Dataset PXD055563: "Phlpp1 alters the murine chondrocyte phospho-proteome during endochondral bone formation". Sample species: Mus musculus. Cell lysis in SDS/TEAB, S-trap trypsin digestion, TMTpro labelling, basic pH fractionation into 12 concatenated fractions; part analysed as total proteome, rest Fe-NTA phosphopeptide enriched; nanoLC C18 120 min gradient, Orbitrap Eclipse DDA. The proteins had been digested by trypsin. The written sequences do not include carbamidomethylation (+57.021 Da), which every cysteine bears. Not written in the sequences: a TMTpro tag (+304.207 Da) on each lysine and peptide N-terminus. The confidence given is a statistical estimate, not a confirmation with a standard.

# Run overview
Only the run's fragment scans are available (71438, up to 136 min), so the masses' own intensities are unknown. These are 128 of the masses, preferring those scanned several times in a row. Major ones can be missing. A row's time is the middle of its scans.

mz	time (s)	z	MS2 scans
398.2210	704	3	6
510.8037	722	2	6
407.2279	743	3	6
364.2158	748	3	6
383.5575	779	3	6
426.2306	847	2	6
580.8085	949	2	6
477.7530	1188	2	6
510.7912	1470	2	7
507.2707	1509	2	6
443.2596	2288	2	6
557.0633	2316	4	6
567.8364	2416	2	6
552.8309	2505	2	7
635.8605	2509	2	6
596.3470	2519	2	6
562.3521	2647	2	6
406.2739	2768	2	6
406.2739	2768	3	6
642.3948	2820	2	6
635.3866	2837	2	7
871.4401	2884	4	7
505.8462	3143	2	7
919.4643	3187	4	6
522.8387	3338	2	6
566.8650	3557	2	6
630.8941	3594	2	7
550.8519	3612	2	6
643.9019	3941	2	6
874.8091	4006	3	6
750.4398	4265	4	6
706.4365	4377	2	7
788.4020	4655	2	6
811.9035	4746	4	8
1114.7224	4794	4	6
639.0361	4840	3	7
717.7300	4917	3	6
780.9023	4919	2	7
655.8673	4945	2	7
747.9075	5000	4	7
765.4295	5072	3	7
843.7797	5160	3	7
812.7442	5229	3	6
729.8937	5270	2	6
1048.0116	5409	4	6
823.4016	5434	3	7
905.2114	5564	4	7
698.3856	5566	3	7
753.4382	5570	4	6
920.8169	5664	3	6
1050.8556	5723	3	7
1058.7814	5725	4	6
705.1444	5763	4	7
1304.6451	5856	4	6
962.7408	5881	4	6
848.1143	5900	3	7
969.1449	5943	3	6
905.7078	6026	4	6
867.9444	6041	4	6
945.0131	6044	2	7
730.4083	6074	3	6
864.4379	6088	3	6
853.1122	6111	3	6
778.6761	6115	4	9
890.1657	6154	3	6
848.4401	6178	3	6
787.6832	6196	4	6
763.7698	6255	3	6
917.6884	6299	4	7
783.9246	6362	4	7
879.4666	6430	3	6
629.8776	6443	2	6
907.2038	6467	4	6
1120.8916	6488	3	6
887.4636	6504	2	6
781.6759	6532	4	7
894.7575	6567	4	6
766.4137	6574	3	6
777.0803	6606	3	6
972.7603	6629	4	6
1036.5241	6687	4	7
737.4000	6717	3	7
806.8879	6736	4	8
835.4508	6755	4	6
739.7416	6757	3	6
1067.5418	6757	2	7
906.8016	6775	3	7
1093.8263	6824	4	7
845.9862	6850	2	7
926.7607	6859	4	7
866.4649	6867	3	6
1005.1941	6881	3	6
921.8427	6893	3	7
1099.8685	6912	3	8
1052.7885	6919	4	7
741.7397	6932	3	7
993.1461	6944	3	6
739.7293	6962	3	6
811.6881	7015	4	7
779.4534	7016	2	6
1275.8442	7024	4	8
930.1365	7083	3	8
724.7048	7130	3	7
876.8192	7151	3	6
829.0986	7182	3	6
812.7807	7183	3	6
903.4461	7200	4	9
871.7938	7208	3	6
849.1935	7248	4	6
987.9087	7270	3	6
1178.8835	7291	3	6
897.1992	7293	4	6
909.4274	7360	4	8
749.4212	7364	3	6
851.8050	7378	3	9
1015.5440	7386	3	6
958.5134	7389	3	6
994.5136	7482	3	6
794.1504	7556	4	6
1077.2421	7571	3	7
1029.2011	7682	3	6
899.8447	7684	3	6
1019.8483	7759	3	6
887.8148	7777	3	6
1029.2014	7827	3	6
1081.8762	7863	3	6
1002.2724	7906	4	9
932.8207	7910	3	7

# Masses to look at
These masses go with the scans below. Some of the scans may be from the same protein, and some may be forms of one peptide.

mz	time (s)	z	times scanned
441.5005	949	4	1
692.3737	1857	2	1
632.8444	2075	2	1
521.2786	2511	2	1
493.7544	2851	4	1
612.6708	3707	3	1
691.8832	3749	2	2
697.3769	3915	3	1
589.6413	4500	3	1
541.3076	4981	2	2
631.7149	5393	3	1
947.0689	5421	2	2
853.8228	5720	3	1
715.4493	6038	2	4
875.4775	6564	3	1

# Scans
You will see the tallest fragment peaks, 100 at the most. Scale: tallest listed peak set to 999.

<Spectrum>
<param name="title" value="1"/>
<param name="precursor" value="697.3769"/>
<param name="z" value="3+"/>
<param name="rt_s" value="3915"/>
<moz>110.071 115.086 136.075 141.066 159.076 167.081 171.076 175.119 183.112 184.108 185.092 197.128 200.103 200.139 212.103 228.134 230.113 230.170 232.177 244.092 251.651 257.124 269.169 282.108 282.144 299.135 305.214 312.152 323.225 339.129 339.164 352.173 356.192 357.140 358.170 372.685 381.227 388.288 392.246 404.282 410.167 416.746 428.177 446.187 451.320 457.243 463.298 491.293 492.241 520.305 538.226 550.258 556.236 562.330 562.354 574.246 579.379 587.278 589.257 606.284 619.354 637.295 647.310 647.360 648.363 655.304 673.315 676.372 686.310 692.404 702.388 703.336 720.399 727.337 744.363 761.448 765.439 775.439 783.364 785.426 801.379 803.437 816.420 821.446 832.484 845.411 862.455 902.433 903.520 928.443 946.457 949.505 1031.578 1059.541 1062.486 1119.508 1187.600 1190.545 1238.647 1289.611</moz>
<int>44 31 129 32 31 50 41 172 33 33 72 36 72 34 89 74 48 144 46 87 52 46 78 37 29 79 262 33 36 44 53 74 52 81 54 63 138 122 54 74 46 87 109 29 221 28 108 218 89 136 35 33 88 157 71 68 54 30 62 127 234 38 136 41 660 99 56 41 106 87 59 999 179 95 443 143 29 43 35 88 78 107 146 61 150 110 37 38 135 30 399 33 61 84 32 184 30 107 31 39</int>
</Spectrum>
Top hit: SQQIAAQLTTPPSSNSR
Certainty: 0.99
Protein: Synaptopodin (Synpo, E9Q3E2)
Interpreted peaks:
- 648.36: b3
- 744.36: y7
- 946.46: y9
- 305.21: cleaved tag
- 175.12: y1
- 832.48: b5
- 761.45: b4
- 520.31: b2
- 647.31: y6
- 903.52: b6
- 845.41: y8
- 727.34: y7-NH3
- 1059.54: y10
- 372.69: y7^2+
- 1031.58: b7
- 392.25: b1
- 550.26: y5
- 1187.60: y11
- 928.44: y9-H2O
- 282.14: internal PPS

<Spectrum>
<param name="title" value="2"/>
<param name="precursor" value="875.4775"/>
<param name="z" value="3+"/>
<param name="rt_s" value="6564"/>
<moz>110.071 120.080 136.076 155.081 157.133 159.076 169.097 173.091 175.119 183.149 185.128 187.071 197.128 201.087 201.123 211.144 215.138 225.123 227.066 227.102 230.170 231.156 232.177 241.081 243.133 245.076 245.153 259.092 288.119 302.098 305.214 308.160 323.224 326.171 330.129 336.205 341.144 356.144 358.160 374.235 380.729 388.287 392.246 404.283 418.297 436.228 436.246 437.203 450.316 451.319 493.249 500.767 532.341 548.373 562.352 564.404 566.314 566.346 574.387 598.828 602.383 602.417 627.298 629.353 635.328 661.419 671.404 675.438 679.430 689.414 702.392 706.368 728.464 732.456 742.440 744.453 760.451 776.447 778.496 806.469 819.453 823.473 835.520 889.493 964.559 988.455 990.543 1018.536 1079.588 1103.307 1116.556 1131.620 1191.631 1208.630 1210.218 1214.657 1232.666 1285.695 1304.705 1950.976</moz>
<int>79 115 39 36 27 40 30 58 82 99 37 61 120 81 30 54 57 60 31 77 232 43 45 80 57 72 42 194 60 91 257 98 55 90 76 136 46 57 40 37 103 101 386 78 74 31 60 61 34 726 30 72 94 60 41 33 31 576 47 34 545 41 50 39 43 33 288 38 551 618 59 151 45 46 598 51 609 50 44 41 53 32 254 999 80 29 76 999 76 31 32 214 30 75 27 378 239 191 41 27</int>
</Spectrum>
Top hit: SPLSAEELTAIEDEGVLDK
Certainty: 0.99
Protein: Smoothelin (Smtn, Q921U8)
Interpreted peaks:
- 1018.54: b7
- 889.49: b6
- 451.32: y1
- 689.41: b4
- 760.45: b5
- 742.44: b5-H2O
- 566.35: y2
- 679.43: y3
- 602.38: b3
- 392.25: b1
- 1214.66: b9-H2O
- 671.40: b4-H2O
- 305.21: cleaved tag
- 835.52: y5
- 1232.67: b9
- 1131.62: b8
- 259.09: internal EE
- 1285.70: b10-H2O
- 197.13: internal LT-H2O
- 183.15: internal PL-CO
- 302.10: internal DEG
- 201.09: internal AE
- 964.56: y6
- 241.08: internal EE-H2O
- 1079.59: y7
- 330.13: internal AEE
- 990.54: a7
- 1208.63: y8
- 245.08: internal ED
- 187.07: internal EG
- 225.12: internal EL-H2O
- 288.12: internal SAE
- 173.09: internal TA
- 243.13: internal EL
- 215.14: internal LT
- 211.14: internal PL
- 627.30: internal PLSAEE
- 574.39: a3
- 732.46: a5
- 778.50: y4
- 159.08: internal SA
- 358.16: internal IED
- 185.13: internal AI
- 155.08: internal TA-H2O
- 661.42: y3-H2O
- 227.07: internal ED-H2O
- 201.12: internal LS
- 157.13: internal AI-CO

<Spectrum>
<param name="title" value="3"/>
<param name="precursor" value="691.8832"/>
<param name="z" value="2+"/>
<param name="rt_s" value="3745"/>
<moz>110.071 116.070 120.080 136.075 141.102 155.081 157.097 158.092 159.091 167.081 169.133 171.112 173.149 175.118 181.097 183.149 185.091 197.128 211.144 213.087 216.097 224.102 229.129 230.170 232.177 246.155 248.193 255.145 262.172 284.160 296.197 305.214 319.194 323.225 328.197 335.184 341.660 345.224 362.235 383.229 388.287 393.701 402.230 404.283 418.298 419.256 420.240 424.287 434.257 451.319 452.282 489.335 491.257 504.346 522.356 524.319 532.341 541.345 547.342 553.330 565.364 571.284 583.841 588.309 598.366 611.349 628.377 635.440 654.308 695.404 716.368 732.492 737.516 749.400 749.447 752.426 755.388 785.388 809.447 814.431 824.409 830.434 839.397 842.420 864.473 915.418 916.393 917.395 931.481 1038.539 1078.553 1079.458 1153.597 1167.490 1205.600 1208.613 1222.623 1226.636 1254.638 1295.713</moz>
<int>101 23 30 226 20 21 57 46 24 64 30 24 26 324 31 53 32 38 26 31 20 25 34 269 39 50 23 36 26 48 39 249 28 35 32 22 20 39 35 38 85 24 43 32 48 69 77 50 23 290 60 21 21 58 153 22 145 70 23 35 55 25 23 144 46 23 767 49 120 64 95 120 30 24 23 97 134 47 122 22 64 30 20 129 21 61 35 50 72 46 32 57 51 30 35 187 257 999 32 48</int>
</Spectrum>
Top hit: FTSDSPVVAR
Certainty: 0.99
Protein: Smoothelin (Smtn, Q921U8)
Interpreted peaks:
- 628.38: y6
- 175.12: y1
- 305.21: cleaved tag
- 755.39: b4
- 842.42: b5
- 931.48: y9
- 541.35: y5
- 824.41: b5-H2O
- 452.28: b1
- 424.29: a1
- 246.16: y2
- 284.16: internal SPV
- 158.09: y1-NH3
- 1038.54: b7
- 345.22: y3
- 296.20: internal PVV
- 383.23: internal SPVV
- 553.33: b2
- 229.13: y2-NH3
- 328.20: y3-NH3
- 120.08: imm. F
- 830.43: y8
- 611.35: y6-NH3
- 524.32: y5-NH3

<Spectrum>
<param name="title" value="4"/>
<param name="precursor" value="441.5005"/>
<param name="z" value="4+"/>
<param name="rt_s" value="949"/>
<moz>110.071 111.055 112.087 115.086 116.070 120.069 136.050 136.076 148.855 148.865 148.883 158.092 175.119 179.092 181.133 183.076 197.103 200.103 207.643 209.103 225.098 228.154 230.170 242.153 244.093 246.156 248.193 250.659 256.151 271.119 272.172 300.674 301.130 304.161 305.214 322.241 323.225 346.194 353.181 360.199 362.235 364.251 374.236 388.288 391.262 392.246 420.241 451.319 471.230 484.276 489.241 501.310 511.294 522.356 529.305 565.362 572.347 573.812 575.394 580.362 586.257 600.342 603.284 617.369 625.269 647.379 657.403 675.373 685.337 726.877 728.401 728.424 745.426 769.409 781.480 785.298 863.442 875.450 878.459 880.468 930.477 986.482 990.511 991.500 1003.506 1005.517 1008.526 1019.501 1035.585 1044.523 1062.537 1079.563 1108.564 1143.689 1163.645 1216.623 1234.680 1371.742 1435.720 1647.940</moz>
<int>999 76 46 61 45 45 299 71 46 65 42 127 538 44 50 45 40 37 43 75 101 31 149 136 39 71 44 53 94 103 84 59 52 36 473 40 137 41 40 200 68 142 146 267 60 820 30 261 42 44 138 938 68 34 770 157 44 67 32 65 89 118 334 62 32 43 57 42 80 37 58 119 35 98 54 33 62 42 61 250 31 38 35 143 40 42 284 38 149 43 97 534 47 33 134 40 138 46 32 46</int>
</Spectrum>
Top hit: SHAQKNENAR
Certainty: 0.99
Protein: Myosin-9 (Myh9, Q8VDD5)
Interpreted peaks:
- 110.07: imm. H
- 501.31: a2
- 392.25: b1
- 529.31: b2
- 175.12: y1
- 305.21: cleaved tag
- 603.28: y5
- 360.20: y3
- 1035.59: y6
- 364.25: a1
- 1234.68: y8
- 489.24: y4
- 1163.65: y7
- 158.09: y1-NH3
- 600.34: b3
- 256.15: b2-H2O^2+
- 586.26: y5-NH3
- 209.10: internal HA
- 246.16: y2
- 511.29: b2-H2O
- 573.81: y7-NH3^2+
- 300.67: b3^2+
- 728.40: b4
- 1371.74: y9
- 112.09: imm. R-NH3
- 572.35: a3
- 471.23: y4-H2O
- 244.09: internal NE
- 200.10: internal AQ

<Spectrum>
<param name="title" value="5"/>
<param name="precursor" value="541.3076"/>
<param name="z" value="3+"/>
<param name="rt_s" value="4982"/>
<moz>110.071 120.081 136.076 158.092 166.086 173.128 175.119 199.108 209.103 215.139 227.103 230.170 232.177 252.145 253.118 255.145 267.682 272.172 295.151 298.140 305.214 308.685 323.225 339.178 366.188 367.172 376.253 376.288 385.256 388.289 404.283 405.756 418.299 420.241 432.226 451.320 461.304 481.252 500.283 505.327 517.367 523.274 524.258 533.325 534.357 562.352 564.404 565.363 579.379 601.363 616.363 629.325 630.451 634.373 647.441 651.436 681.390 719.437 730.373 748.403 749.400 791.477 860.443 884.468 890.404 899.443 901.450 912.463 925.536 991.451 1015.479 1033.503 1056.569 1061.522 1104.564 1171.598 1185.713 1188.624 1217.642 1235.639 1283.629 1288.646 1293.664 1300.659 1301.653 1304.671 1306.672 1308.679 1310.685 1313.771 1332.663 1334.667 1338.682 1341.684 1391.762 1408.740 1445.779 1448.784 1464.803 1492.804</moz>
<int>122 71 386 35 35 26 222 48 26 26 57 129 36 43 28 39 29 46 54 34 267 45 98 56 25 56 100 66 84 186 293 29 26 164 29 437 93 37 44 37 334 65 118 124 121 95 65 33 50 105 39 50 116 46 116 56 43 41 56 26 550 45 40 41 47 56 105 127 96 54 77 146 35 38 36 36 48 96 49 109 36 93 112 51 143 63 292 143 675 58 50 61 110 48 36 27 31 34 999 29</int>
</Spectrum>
Top hit: VIITCTEDLPR via the M+1 peak
Certainty: 0.90
Protein: Mediator of DNA damage checkpoint protein 1 (Mdc1, Q5PSV9)
Interpreted peaks:
- 517.37: b2
- 404.28: b1
- 305.21: cleaved tag
- 175.12: y1
- 630.45: b3
- 385.26: y3
- 376.29: a1
- 730.37: y6
- 991.45: y8
- 629.33: y5
- 890.40: y7
- 272.17: y2
- 500.28: y4
- 255.15: y2-NH3
- 158.09: y1-NH3

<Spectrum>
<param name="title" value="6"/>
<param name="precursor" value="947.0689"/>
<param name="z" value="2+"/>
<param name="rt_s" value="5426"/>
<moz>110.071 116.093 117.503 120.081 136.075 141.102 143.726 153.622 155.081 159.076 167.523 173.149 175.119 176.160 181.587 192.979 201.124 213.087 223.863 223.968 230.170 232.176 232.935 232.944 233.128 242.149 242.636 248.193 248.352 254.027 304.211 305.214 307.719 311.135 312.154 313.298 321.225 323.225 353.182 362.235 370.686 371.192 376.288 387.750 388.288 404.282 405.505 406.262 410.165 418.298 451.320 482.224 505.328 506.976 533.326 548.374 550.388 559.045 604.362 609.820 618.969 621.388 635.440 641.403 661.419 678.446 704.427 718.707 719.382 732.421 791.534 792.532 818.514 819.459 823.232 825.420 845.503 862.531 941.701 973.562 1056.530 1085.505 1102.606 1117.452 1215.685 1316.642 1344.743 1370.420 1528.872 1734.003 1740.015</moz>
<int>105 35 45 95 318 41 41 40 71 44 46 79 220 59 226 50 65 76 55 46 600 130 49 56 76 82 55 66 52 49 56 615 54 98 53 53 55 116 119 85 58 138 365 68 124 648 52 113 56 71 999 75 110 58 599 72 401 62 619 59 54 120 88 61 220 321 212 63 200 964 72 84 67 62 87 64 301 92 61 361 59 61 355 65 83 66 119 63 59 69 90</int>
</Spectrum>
Top hit: VEAQLQELQVK
Certainty: 0.99
Protein: Myosin-9 (Myh9, Q8VDD5)
Interpreted peaks:
- 451.32: y1
- 732.42: b4
- 404.28: b1
- 604.36: b3
- 305.21: cleaved tag
- 533.33: b2
- 550.39: y2
- 376.29: a1
- 973.56: b6
- 1102.61: b7
- 678.45: y3
- 845.50: b5
- 661.42: y3-NH3
- 704.43: a4
- 371.19: internal LQE
- 353.18: internal LQE-H2O
- 505.33: a2
- 1215.69: b8
- 242.15: internal QL
- 791.53: y4

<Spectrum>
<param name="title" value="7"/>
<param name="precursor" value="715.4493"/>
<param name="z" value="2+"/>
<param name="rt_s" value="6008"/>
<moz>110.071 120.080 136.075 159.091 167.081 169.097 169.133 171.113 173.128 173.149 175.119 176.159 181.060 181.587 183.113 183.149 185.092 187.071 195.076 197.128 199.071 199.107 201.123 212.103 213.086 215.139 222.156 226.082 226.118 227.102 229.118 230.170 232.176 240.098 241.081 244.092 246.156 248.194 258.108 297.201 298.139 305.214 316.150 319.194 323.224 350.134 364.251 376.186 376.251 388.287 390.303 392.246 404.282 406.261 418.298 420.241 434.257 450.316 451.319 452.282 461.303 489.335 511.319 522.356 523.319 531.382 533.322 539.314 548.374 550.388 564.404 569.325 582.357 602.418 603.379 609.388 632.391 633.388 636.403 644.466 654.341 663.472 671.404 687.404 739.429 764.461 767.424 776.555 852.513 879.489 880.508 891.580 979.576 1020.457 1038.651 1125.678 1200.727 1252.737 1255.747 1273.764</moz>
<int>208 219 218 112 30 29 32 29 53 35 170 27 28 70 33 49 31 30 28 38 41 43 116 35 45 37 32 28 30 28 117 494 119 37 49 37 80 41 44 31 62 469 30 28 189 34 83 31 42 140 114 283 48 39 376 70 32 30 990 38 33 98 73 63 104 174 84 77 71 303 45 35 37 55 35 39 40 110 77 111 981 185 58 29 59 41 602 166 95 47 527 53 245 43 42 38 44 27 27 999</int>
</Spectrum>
Top hit: SFDLLVK
Certainty: 0.99
Protein: Calcyclin-binding protein (Cacybp, Q9CXW3)
Interpreted peaks:
- 451.32: y1
- 654.34: b3
- 767.42: b4
- 880.51: b5
- 305.21: cleaved tag
- 550.39: y2
- 392.25: b1
- 979.58: b6
- 120.08: imm. F
- 663.47: y3
- 776.56: y4
- 229.12: internal DL
- 201.12: internal DL-CO
- 852.51: a5
- 364.25: a1
- 539.31: b2
- 511.32: a2
- 739.43: a4
- 891.58: y5
- 1038.65: y6
- 376.19: internal FDL

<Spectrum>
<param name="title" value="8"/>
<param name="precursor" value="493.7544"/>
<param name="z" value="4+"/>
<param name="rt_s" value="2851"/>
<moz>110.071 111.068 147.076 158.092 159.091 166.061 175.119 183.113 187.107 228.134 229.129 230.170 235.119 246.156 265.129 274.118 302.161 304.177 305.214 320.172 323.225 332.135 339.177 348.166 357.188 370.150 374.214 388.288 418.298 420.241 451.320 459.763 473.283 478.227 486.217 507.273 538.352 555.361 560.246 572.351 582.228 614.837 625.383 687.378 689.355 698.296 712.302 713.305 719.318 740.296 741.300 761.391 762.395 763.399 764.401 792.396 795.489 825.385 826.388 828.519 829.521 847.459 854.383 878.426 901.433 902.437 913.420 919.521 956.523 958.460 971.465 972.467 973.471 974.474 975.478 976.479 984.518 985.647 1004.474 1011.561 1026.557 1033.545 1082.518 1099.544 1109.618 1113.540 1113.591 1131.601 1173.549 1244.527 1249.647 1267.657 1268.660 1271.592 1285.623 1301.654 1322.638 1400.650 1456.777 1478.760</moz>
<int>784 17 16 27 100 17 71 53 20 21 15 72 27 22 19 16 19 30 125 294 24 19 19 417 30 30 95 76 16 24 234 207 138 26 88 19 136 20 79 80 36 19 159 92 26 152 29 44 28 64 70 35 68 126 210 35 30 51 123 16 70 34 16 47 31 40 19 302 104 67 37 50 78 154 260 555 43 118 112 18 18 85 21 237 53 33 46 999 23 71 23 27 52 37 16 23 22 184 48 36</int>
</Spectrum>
Top hit: SDRPSHDWDVVQAR
Certainty: 0.99
Protein: Synaptopodin (Synpo, E9Q3E2)
Interpreted peaks:
- 110.07: imm. H
- 1099.54: b7
- 1400.65: b9
- 473.28: y4
- 305.21: cleaved tag
- 956.52: a6
- 159.09: imm. W
- 374.21: y3
- 687.38: y6
- 572.35: y5
- 175.12: y1
- 984.52: b6
- 971.47: y8-NH3
- 847.46: b5
- 357.19: y3-NH3
- 158.09: y1-NH3
- 246.16: y2
- 1082.52: b7-NH3
- 507.27: b2
- 1285.62: b8
- 229.13: y2-NH3

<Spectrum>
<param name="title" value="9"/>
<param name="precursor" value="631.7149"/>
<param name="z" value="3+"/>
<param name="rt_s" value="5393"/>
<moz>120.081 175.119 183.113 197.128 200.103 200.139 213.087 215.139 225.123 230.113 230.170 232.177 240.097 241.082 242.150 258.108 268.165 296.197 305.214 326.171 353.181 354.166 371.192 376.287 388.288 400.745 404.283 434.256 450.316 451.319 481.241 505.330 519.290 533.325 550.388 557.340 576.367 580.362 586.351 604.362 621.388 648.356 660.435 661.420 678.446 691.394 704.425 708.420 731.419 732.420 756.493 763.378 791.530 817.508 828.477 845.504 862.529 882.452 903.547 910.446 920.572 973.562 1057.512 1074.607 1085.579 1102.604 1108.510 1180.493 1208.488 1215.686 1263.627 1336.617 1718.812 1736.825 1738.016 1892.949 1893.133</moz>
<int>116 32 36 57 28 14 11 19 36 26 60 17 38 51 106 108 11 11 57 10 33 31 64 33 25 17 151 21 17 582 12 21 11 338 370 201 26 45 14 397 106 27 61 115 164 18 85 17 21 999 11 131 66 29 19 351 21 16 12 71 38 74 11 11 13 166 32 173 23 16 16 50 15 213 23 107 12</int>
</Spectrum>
Same neutral mass as scan 6, at another charge. Shared peaks include that scan's b5, b6, b7, b8, y1, y2, y3 and y4.
Top hit: VEAQLQELQVK
Certainty: 0.99
Protein: Myosin-9 (Myh9, Q8VDD5)
Interpreted peaks:
- 732.42: b4
- 451.32: y1
- 604.36: b3
- 550.39: y2
- 845.50: b5
- 533.33: b2
- 1102.60: b7
- 678.45: y3
- 404.28: b1
- 661.42: y3-NH3
- 258.11: internal QE
- 242.15: internal QL
- 704.43: a4
- 973.56: b6
- 791.53: y4
- 371.19: internal LQE
- 660.44: y3-H2O
- 305.21: cleaved tag
- 240.10: internal QE-H2O
- 920.57: y5
- 353.18: internal LQE-H2O
- 376.29: a1
- 817.51: a5
- 200.10: internal AQ
- 230.11: internal QE-CO
- 576.37: a3
- 505.33: a2
- 828.48: b5-NH3
- 1215.69: b8
- 586.35: b3-H2O
- 1085.58: b7-NH3
- 903.55: y5-NH3
- 1893.13: parent
- 1074.61: a7

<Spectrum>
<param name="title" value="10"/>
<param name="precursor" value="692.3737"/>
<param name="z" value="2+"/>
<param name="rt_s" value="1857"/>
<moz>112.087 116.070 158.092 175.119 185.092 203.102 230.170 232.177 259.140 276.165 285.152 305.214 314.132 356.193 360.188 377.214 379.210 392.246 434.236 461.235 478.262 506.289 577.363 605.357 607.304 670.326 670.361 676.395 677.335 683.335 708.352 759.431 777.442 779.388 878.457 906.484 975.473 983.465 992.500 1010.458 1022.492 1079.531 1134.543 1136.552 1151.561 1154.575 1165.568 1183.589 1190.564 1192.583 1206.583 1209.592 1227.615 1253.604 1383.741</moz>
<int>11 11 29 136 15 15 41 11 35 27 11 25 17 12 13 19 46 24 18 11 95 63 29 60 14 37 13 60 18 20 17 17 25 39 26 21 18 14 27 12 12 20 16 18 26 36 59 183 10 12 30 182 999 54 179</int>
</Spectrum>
Top hit: SNVATETTTR
Certainty: 0.99
Protein: Smoothelin (Smtn, Q921U8)
Interpreted peaks:
- 1383.74: parent
- 175.12: y1
- 478.26: y4
- 506.29: b2
- 676.40: b4
- 605.36: b3
- 779.39: y7
- 259.14: y2-NH3
- 158.09: y1-NH3
- 577.36: a3
- 992.50: y9
- 276.17: y2
- 878.46: y8
- 777.44: b5
- 305.21: cleaved tag
- 392.25: b1
- 906.48: b6
- 377.21: y3
- 975.47: y9-NH3
- 708.35: y6
- 759.43: b5-H2O
- 607.30: y5
- 360.19: y3-NH3
- 461.24: y4-NH3
- 112.09: imm. R-NH3

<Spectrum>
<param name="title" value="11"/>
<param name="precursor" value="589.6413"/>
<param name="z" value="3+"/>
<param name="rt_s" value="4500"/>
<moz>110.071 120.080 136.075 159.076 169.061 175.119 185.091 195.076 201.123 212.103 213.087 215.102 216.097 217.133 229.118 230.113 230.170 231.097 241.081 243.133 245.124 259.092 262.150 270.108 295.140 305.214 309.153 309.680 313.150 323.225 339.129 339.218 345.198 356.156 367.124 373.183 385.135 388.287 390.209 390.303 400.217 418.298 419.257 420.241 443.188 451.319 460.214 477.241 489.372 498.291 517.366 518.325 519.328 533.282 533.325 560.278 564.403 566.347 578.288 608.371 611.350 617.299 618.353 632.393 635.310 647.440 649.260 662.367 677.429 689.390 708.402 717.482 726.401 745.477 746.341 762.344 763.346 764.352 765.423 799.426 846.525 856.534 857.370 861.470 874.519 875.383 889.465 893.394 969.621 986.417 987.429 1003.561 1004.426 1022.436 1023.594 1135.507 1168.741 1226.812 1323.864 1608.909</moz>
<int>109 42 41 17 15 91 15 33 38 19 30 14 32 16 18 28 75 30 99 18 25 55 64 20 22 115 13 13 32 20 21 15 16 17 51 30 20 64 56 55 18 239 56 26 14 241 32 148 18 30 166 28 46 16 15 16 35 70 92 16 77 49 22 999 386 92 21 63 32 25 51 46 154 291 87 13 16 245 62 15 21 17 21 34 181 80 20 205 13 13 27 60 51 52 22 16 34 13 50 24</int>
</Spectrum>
Top hit: LVDLEEEGTSQSR
Certainty: 0.99
Protein: Synaptopodin (Synpo, E9Q3E2)
Interpreted peaks:
- 632.39: b3
- 635.31: y6
- 745.48: b4
- 764.35: y7
- 418.30: b1
- 893.39: y8
- 874.52: b5
- 517.37: b2
- 477.24: y4
- 305.21: cleaved tag
- 241.08: internal EE-H2O
- 578.29: y5
- 175.12: y1
- 746.34: y7-H2O
- 875.38: y8-H2O
- 262.15: y2
- 1003.56: b6
- 390.21: y3
- 390.30: a1
- 259.09: internal EE
- 1022.44: y9
- 1004.43: y9-H2O
- 617.30: y6-H2O
- 717.48: a4
- 201.12: internal DL-CO
- 460.21: y4-NH3
- 216.10: internal SQ
- 231.10: internal EE-CO
- 373.18: y3-NH3
- 245.12: y2-NH3
- 846.53: a5
- 489.37: a2
- 243.13: internal LE
- 229.12: internal DL
- 159.08: internal GT
- 560.28: y5-H2O
- 215.10: internal VD
- 309.15: y6-H2O^2+

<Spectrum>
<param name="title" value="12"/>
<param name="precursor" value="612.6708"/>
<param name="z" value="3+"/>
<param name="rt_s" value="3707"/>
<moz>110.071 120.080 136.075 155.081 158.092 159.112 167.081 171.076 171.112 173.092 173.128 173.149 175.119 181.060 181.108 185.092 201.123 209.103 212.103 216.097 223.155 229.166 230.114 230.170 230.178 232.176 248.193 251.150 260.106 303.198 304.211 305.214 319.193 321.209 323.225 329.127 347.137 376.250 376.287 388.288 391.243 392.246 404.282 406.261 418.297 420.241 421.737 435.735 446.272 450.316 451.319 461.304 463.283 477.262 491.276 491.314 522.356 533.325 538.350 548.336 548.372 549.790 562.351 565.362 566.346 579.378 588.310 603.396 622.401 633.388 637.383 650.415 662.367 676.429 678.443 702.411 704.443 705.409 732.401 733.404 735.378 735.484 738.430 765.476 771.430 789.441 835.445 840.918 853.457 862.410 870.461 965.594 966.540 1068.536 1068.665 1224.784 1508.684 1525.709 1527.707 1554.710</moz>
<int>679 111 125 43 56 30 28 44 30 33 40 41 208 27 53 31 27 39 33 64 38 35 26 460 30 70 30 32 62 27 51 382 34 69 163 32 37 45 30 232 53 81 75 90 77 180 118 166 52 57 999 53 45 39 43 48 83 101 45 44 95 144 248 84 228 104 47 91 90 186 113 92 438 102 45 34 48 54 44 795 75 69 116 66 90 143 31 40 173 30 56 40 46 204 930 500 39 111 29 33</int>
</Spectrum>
Top hit: DLEAHIDTAN[+0.9840]K
Certainty: 0.98
Protein: Myosin-9 (Myh9, Q8VDD5)
Interpreted peaks:
- 451.32: y1
- 733.40: b4
- 110.07: imm. H
- 662.37: b3
- 305.21: cleaved tag
- 566.35: y2
- 420.24: b1
- 853.46: y5
- 435.74: b5^2+
- 549.79: b7^2+
- 738.43: y4
- 637.38: y3
- 533.33: b2
- 392.25: a1
- 870.46: b5
- 705.41: a4
- 966.54: y6
- 548.34: y2-H2O
- 319.19: y3^2+
- 835.45: y5-H2O

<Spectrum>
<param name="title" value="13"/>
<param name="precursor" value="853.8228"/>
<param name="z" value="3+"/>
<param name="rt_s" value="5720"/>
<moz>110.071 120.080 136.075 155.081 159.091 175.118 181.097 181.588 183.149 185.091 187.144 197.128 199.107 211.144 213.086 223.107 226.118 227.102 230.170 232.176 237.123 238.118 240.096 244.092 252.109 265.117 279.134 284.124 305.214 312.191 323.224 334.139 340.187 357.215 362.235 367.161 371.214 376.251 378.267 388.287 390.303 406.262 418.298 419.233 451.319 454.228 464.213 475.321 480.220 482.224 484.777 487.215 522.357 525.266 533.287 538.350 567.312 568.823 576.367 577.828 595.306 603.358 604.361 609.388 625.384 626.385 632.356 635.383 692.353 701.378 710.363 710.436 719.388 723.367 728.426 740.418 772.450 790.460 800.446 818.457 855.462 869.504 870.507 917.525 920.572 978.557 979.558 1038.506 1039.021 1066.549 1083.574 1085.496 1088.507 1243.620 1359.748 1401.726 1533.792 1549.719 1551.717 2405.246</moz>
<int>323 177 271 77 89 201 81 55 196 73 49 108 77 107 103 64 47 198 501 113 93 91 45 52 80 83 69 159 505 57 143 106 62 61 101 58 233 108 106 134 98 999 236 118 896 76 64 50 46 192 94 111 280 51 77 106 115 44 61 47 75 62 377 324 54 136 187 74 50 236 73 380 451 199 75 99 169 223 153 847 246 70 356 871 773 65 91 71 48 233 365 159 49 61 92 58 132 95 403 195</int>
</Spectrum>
Top hit: TPESVVPTGPELQPLTSAK
Certainty: 0.99
Protein: Mediator of DNA damage checkpoint protein 1 (Mdc1, Q5PSV9)
Interpreted peaks:
- 406.26: b1
- 451.32: y1
- 917.53: b6
- 818.46: b5
- 920.57: y6
- 305.21: cleaved tag
- 719.39: b4
- 710.44: y4
- 604.36: a3
- 609.39: y3
- 522.36: y2
- 701.38: b4-H2O
- 790.46: a5
- 482.22: internal PTGPE
- 632.36: b3
- 284.12: internal GPE
- 800.45: b5-H2O
- 378.27: a1
- 595.31: internal PTGPEL
- 340.19: internal PEL
- 312.19: internal PLT
- 475.32: a2

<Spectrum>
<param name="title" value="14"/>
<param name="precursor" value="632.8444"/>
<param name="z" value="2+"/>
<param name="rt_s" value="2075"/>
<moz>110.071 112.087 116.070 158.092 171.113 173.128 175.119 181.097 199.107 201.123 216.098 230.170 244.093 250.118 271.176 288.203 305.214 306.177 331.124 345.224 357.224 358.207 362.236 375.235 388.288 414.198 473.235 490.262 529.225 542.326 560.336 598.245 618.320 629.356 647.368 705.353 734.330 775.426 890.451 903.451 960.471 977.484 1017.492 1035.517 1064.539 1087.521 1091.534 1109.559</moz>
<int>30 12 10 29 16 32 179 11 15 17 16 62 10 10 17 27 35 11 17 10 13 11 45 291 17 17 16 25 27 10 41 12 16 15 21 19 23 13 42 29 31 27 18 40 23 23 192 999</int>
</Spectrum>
Top hit: GPTSQDSIR
Certainty: 0.99
Protein: UBX domain-containing protein 6 (Ubxn6, Q99PL6)
Interpreted peaks:
- 375.24: y3
- 175.12: y1
- 362.24: b1
- 890.45: b6
- 560.34: b3
- 305.21: cleaved tag
- 903.45: y8
- 158.09: y1-NH3
- 977.48: b7
- 288.20: y2
- 529.23: internal PTSQD
- 490.26: y4
- 647.37: b4
- 705.35: y6
- 271.18: y2-NH3
- 414.20: internal PTSQ
- 331.12: internal SQD
- 618.32: y5
- 473.24: y4-NH3
- 629.36: b4-H2O
- 775.43: b5
- 357.22: y3-H2O
- 112.09: imm. R-NH3
- 358.21: y3-NH3
- 542.33: b3-H2O

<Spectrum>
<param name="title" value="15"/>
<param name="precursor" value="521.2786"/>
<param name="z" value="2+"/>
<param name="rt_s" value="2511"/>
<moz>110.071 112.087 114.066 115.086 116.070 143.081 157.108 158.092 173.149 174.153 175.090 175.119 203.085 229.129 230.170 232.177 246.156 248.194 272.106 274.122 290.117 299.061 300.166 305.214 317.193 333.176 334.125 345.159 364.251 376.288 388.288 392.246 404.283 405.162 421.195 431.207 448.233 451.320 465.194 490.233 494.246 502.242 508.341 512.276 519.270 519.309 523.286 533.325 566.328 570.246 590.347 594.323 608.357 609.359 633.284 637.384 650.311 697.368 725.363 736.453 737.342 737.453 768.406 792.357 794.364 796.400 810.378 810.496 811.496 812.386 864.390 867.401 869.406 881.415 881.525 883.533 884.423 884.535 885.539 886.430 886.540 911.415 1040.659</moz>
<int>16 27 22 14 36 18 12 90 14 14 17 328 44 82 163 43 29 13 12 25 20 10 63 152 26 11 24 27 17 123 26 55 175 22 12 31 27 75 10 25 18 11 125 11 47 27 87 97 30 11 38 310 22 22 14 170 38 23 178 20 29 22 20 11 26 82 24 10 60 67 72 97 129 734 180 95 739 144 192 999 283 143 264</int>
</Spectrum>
Top hit: SMAMAAR
Certainty: 0.99
Protein: Myosin-9 (Myh9, Q8VDD5)
Interpreted peaks:
- 175.12: y1
- 594.32: b3
- 725.36: b4
- 305.21: cleaved tag
- 158.09: y1-NH3
- 523.29: b2
- 229.13: y2-NH3
- 796.40: b5
- 300.17: y3-NH3
- 392.25: b1
- 519.27: y5
- 650.31: y6
- 431.21: y4-NH3
- 566.33: a3
- 246.16: y2
- 345.16: internal AMAA
- 448.23: y4
- 112.09: imm. R-NH3
- 317.19: y3
- 274.12: internal AMA
- 334.13: internal MAM
- 697.37: a4
- 405.16: internal MAMA
- 768.41: a5
- 364.25: a1
- 633.28: y6-NH3
- 157.11: y1-H2O
- 512.28: parent-H2O^2+
- 502.24: y5-NH3

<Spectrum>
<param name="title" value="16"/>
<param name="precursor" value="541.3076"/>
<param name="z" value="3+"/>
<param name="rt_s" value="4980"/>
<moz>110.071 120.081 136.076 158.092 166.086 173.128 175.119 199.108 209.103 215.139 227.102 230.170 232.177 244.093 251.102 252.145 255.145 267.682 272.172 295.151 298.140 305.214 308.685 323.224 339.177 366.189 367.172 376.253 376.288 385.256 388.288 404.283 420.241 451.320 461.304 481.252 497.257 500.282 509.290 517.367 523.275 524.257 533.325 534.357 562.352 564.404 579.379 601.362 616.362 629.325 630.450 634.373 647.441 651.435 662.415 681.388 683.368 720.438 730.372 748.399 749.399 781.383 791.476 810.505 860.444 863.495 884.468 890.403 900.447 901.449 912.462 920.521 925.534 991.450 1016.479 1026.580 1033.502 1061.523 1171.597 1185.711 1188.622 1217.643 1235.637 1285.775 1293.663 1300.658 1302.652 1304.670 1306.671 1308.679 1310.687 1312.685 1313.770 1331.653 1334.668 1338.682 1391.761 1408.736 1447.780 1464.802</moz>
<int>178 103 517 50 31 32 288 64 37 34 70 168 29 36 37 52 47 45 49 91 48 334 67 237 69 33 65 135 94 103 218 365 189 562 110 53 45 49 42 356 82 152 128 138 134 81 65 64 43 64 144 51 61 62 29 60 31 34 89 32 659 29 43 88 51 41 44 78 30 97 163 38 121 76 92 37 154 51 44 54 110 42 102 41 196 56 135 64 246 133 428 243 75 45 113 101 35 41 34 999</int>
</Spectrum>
Top hit: VIITCTEDLPR via the M+1 peak
Certainty: 0.90
Protein: Mediator of DNA damage checkpoint protein 1 (Mdc1, Q5PSV9)
Interpreted peaks:
- 404.28: b1
- 517.37: b2
- 305.21: cleaved tag
- 175.12: y1
- 630.45: b3
- 385.26: y3
- 376.29: a1
- 730.37: y6
- 890.40: y7
- 991.45: y8
- 629.33: y5
- 158.09: y1-NH3
- 500.28: y4
- 272.17: y2
- 255.15: y2-NH3

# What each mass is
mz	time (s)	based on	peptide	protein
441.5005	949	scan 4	SHAQKNENAR	Myh9
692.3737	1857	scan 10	SNVATETTTR	Smtn
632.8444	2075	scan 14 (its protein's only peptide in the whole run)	GPTSQDSIR	Ubxn6 (rests on one peptide)
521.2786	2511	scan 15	SMAMAAR	Myh9
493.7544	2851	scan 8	SDRPSHDWDVVQAR	Synpo
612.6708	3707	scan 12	DLEAHIDTAN[+0.9840]K	Myh9
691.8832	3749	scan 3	FTSDSPVVAR	Smtn
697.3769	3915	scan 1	SQQIAAQLTTPPSSNSR	Synpo
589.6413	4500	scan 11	LVDLEEEGTSQSR	Synpo
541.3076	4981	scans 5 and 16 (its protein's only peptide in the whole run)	VIITCTEDLPR via the M+1 peak	Mdc1 (rests on one peptide)
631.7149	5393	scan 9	VEAQLQELQVK	Myh9
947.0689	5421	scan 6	VEAQLQELQVK	Myh9
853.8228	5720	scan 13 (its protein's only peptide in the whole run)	TPESVVPTGPELQPLTSAK	Mdc1 (rests on one peptide)
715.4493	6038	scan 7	SFDLLVK	Cacybp
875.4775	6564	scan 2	SPLSAEELTAIEDEGVLDK	Smtn

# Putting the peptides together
- Scans 1, 8 and 11: 3 peptides of Synaptopodin (Synpo, E9Q3E2). These scans cover residues 52-64, 95-108 and 147-163 of its 1100 residues.
- Scans 2, 3 and 10: 3 peptides of Smoothelin (Smtn, Q921U8). These scans cover residues 336-345, 574-592 and 641-650 of its 923 residues.
- Scans 4, 6, 9, 12 and 15: 4 peptides of Myosin-9 (Myh9, Q8VDD5). These scans cover residues 1250-1260, 1606-1612, 1621-1631 and 1771-1780 of its 1960 residues.
- Scans 5, 13 and 16: 2 peptides of Mediator of DNA damage checkpoint protein 1 (Mdc1, Q5PSV9). These scans cover residues 1212-1230 and 1656-1666 of its 1707 residues.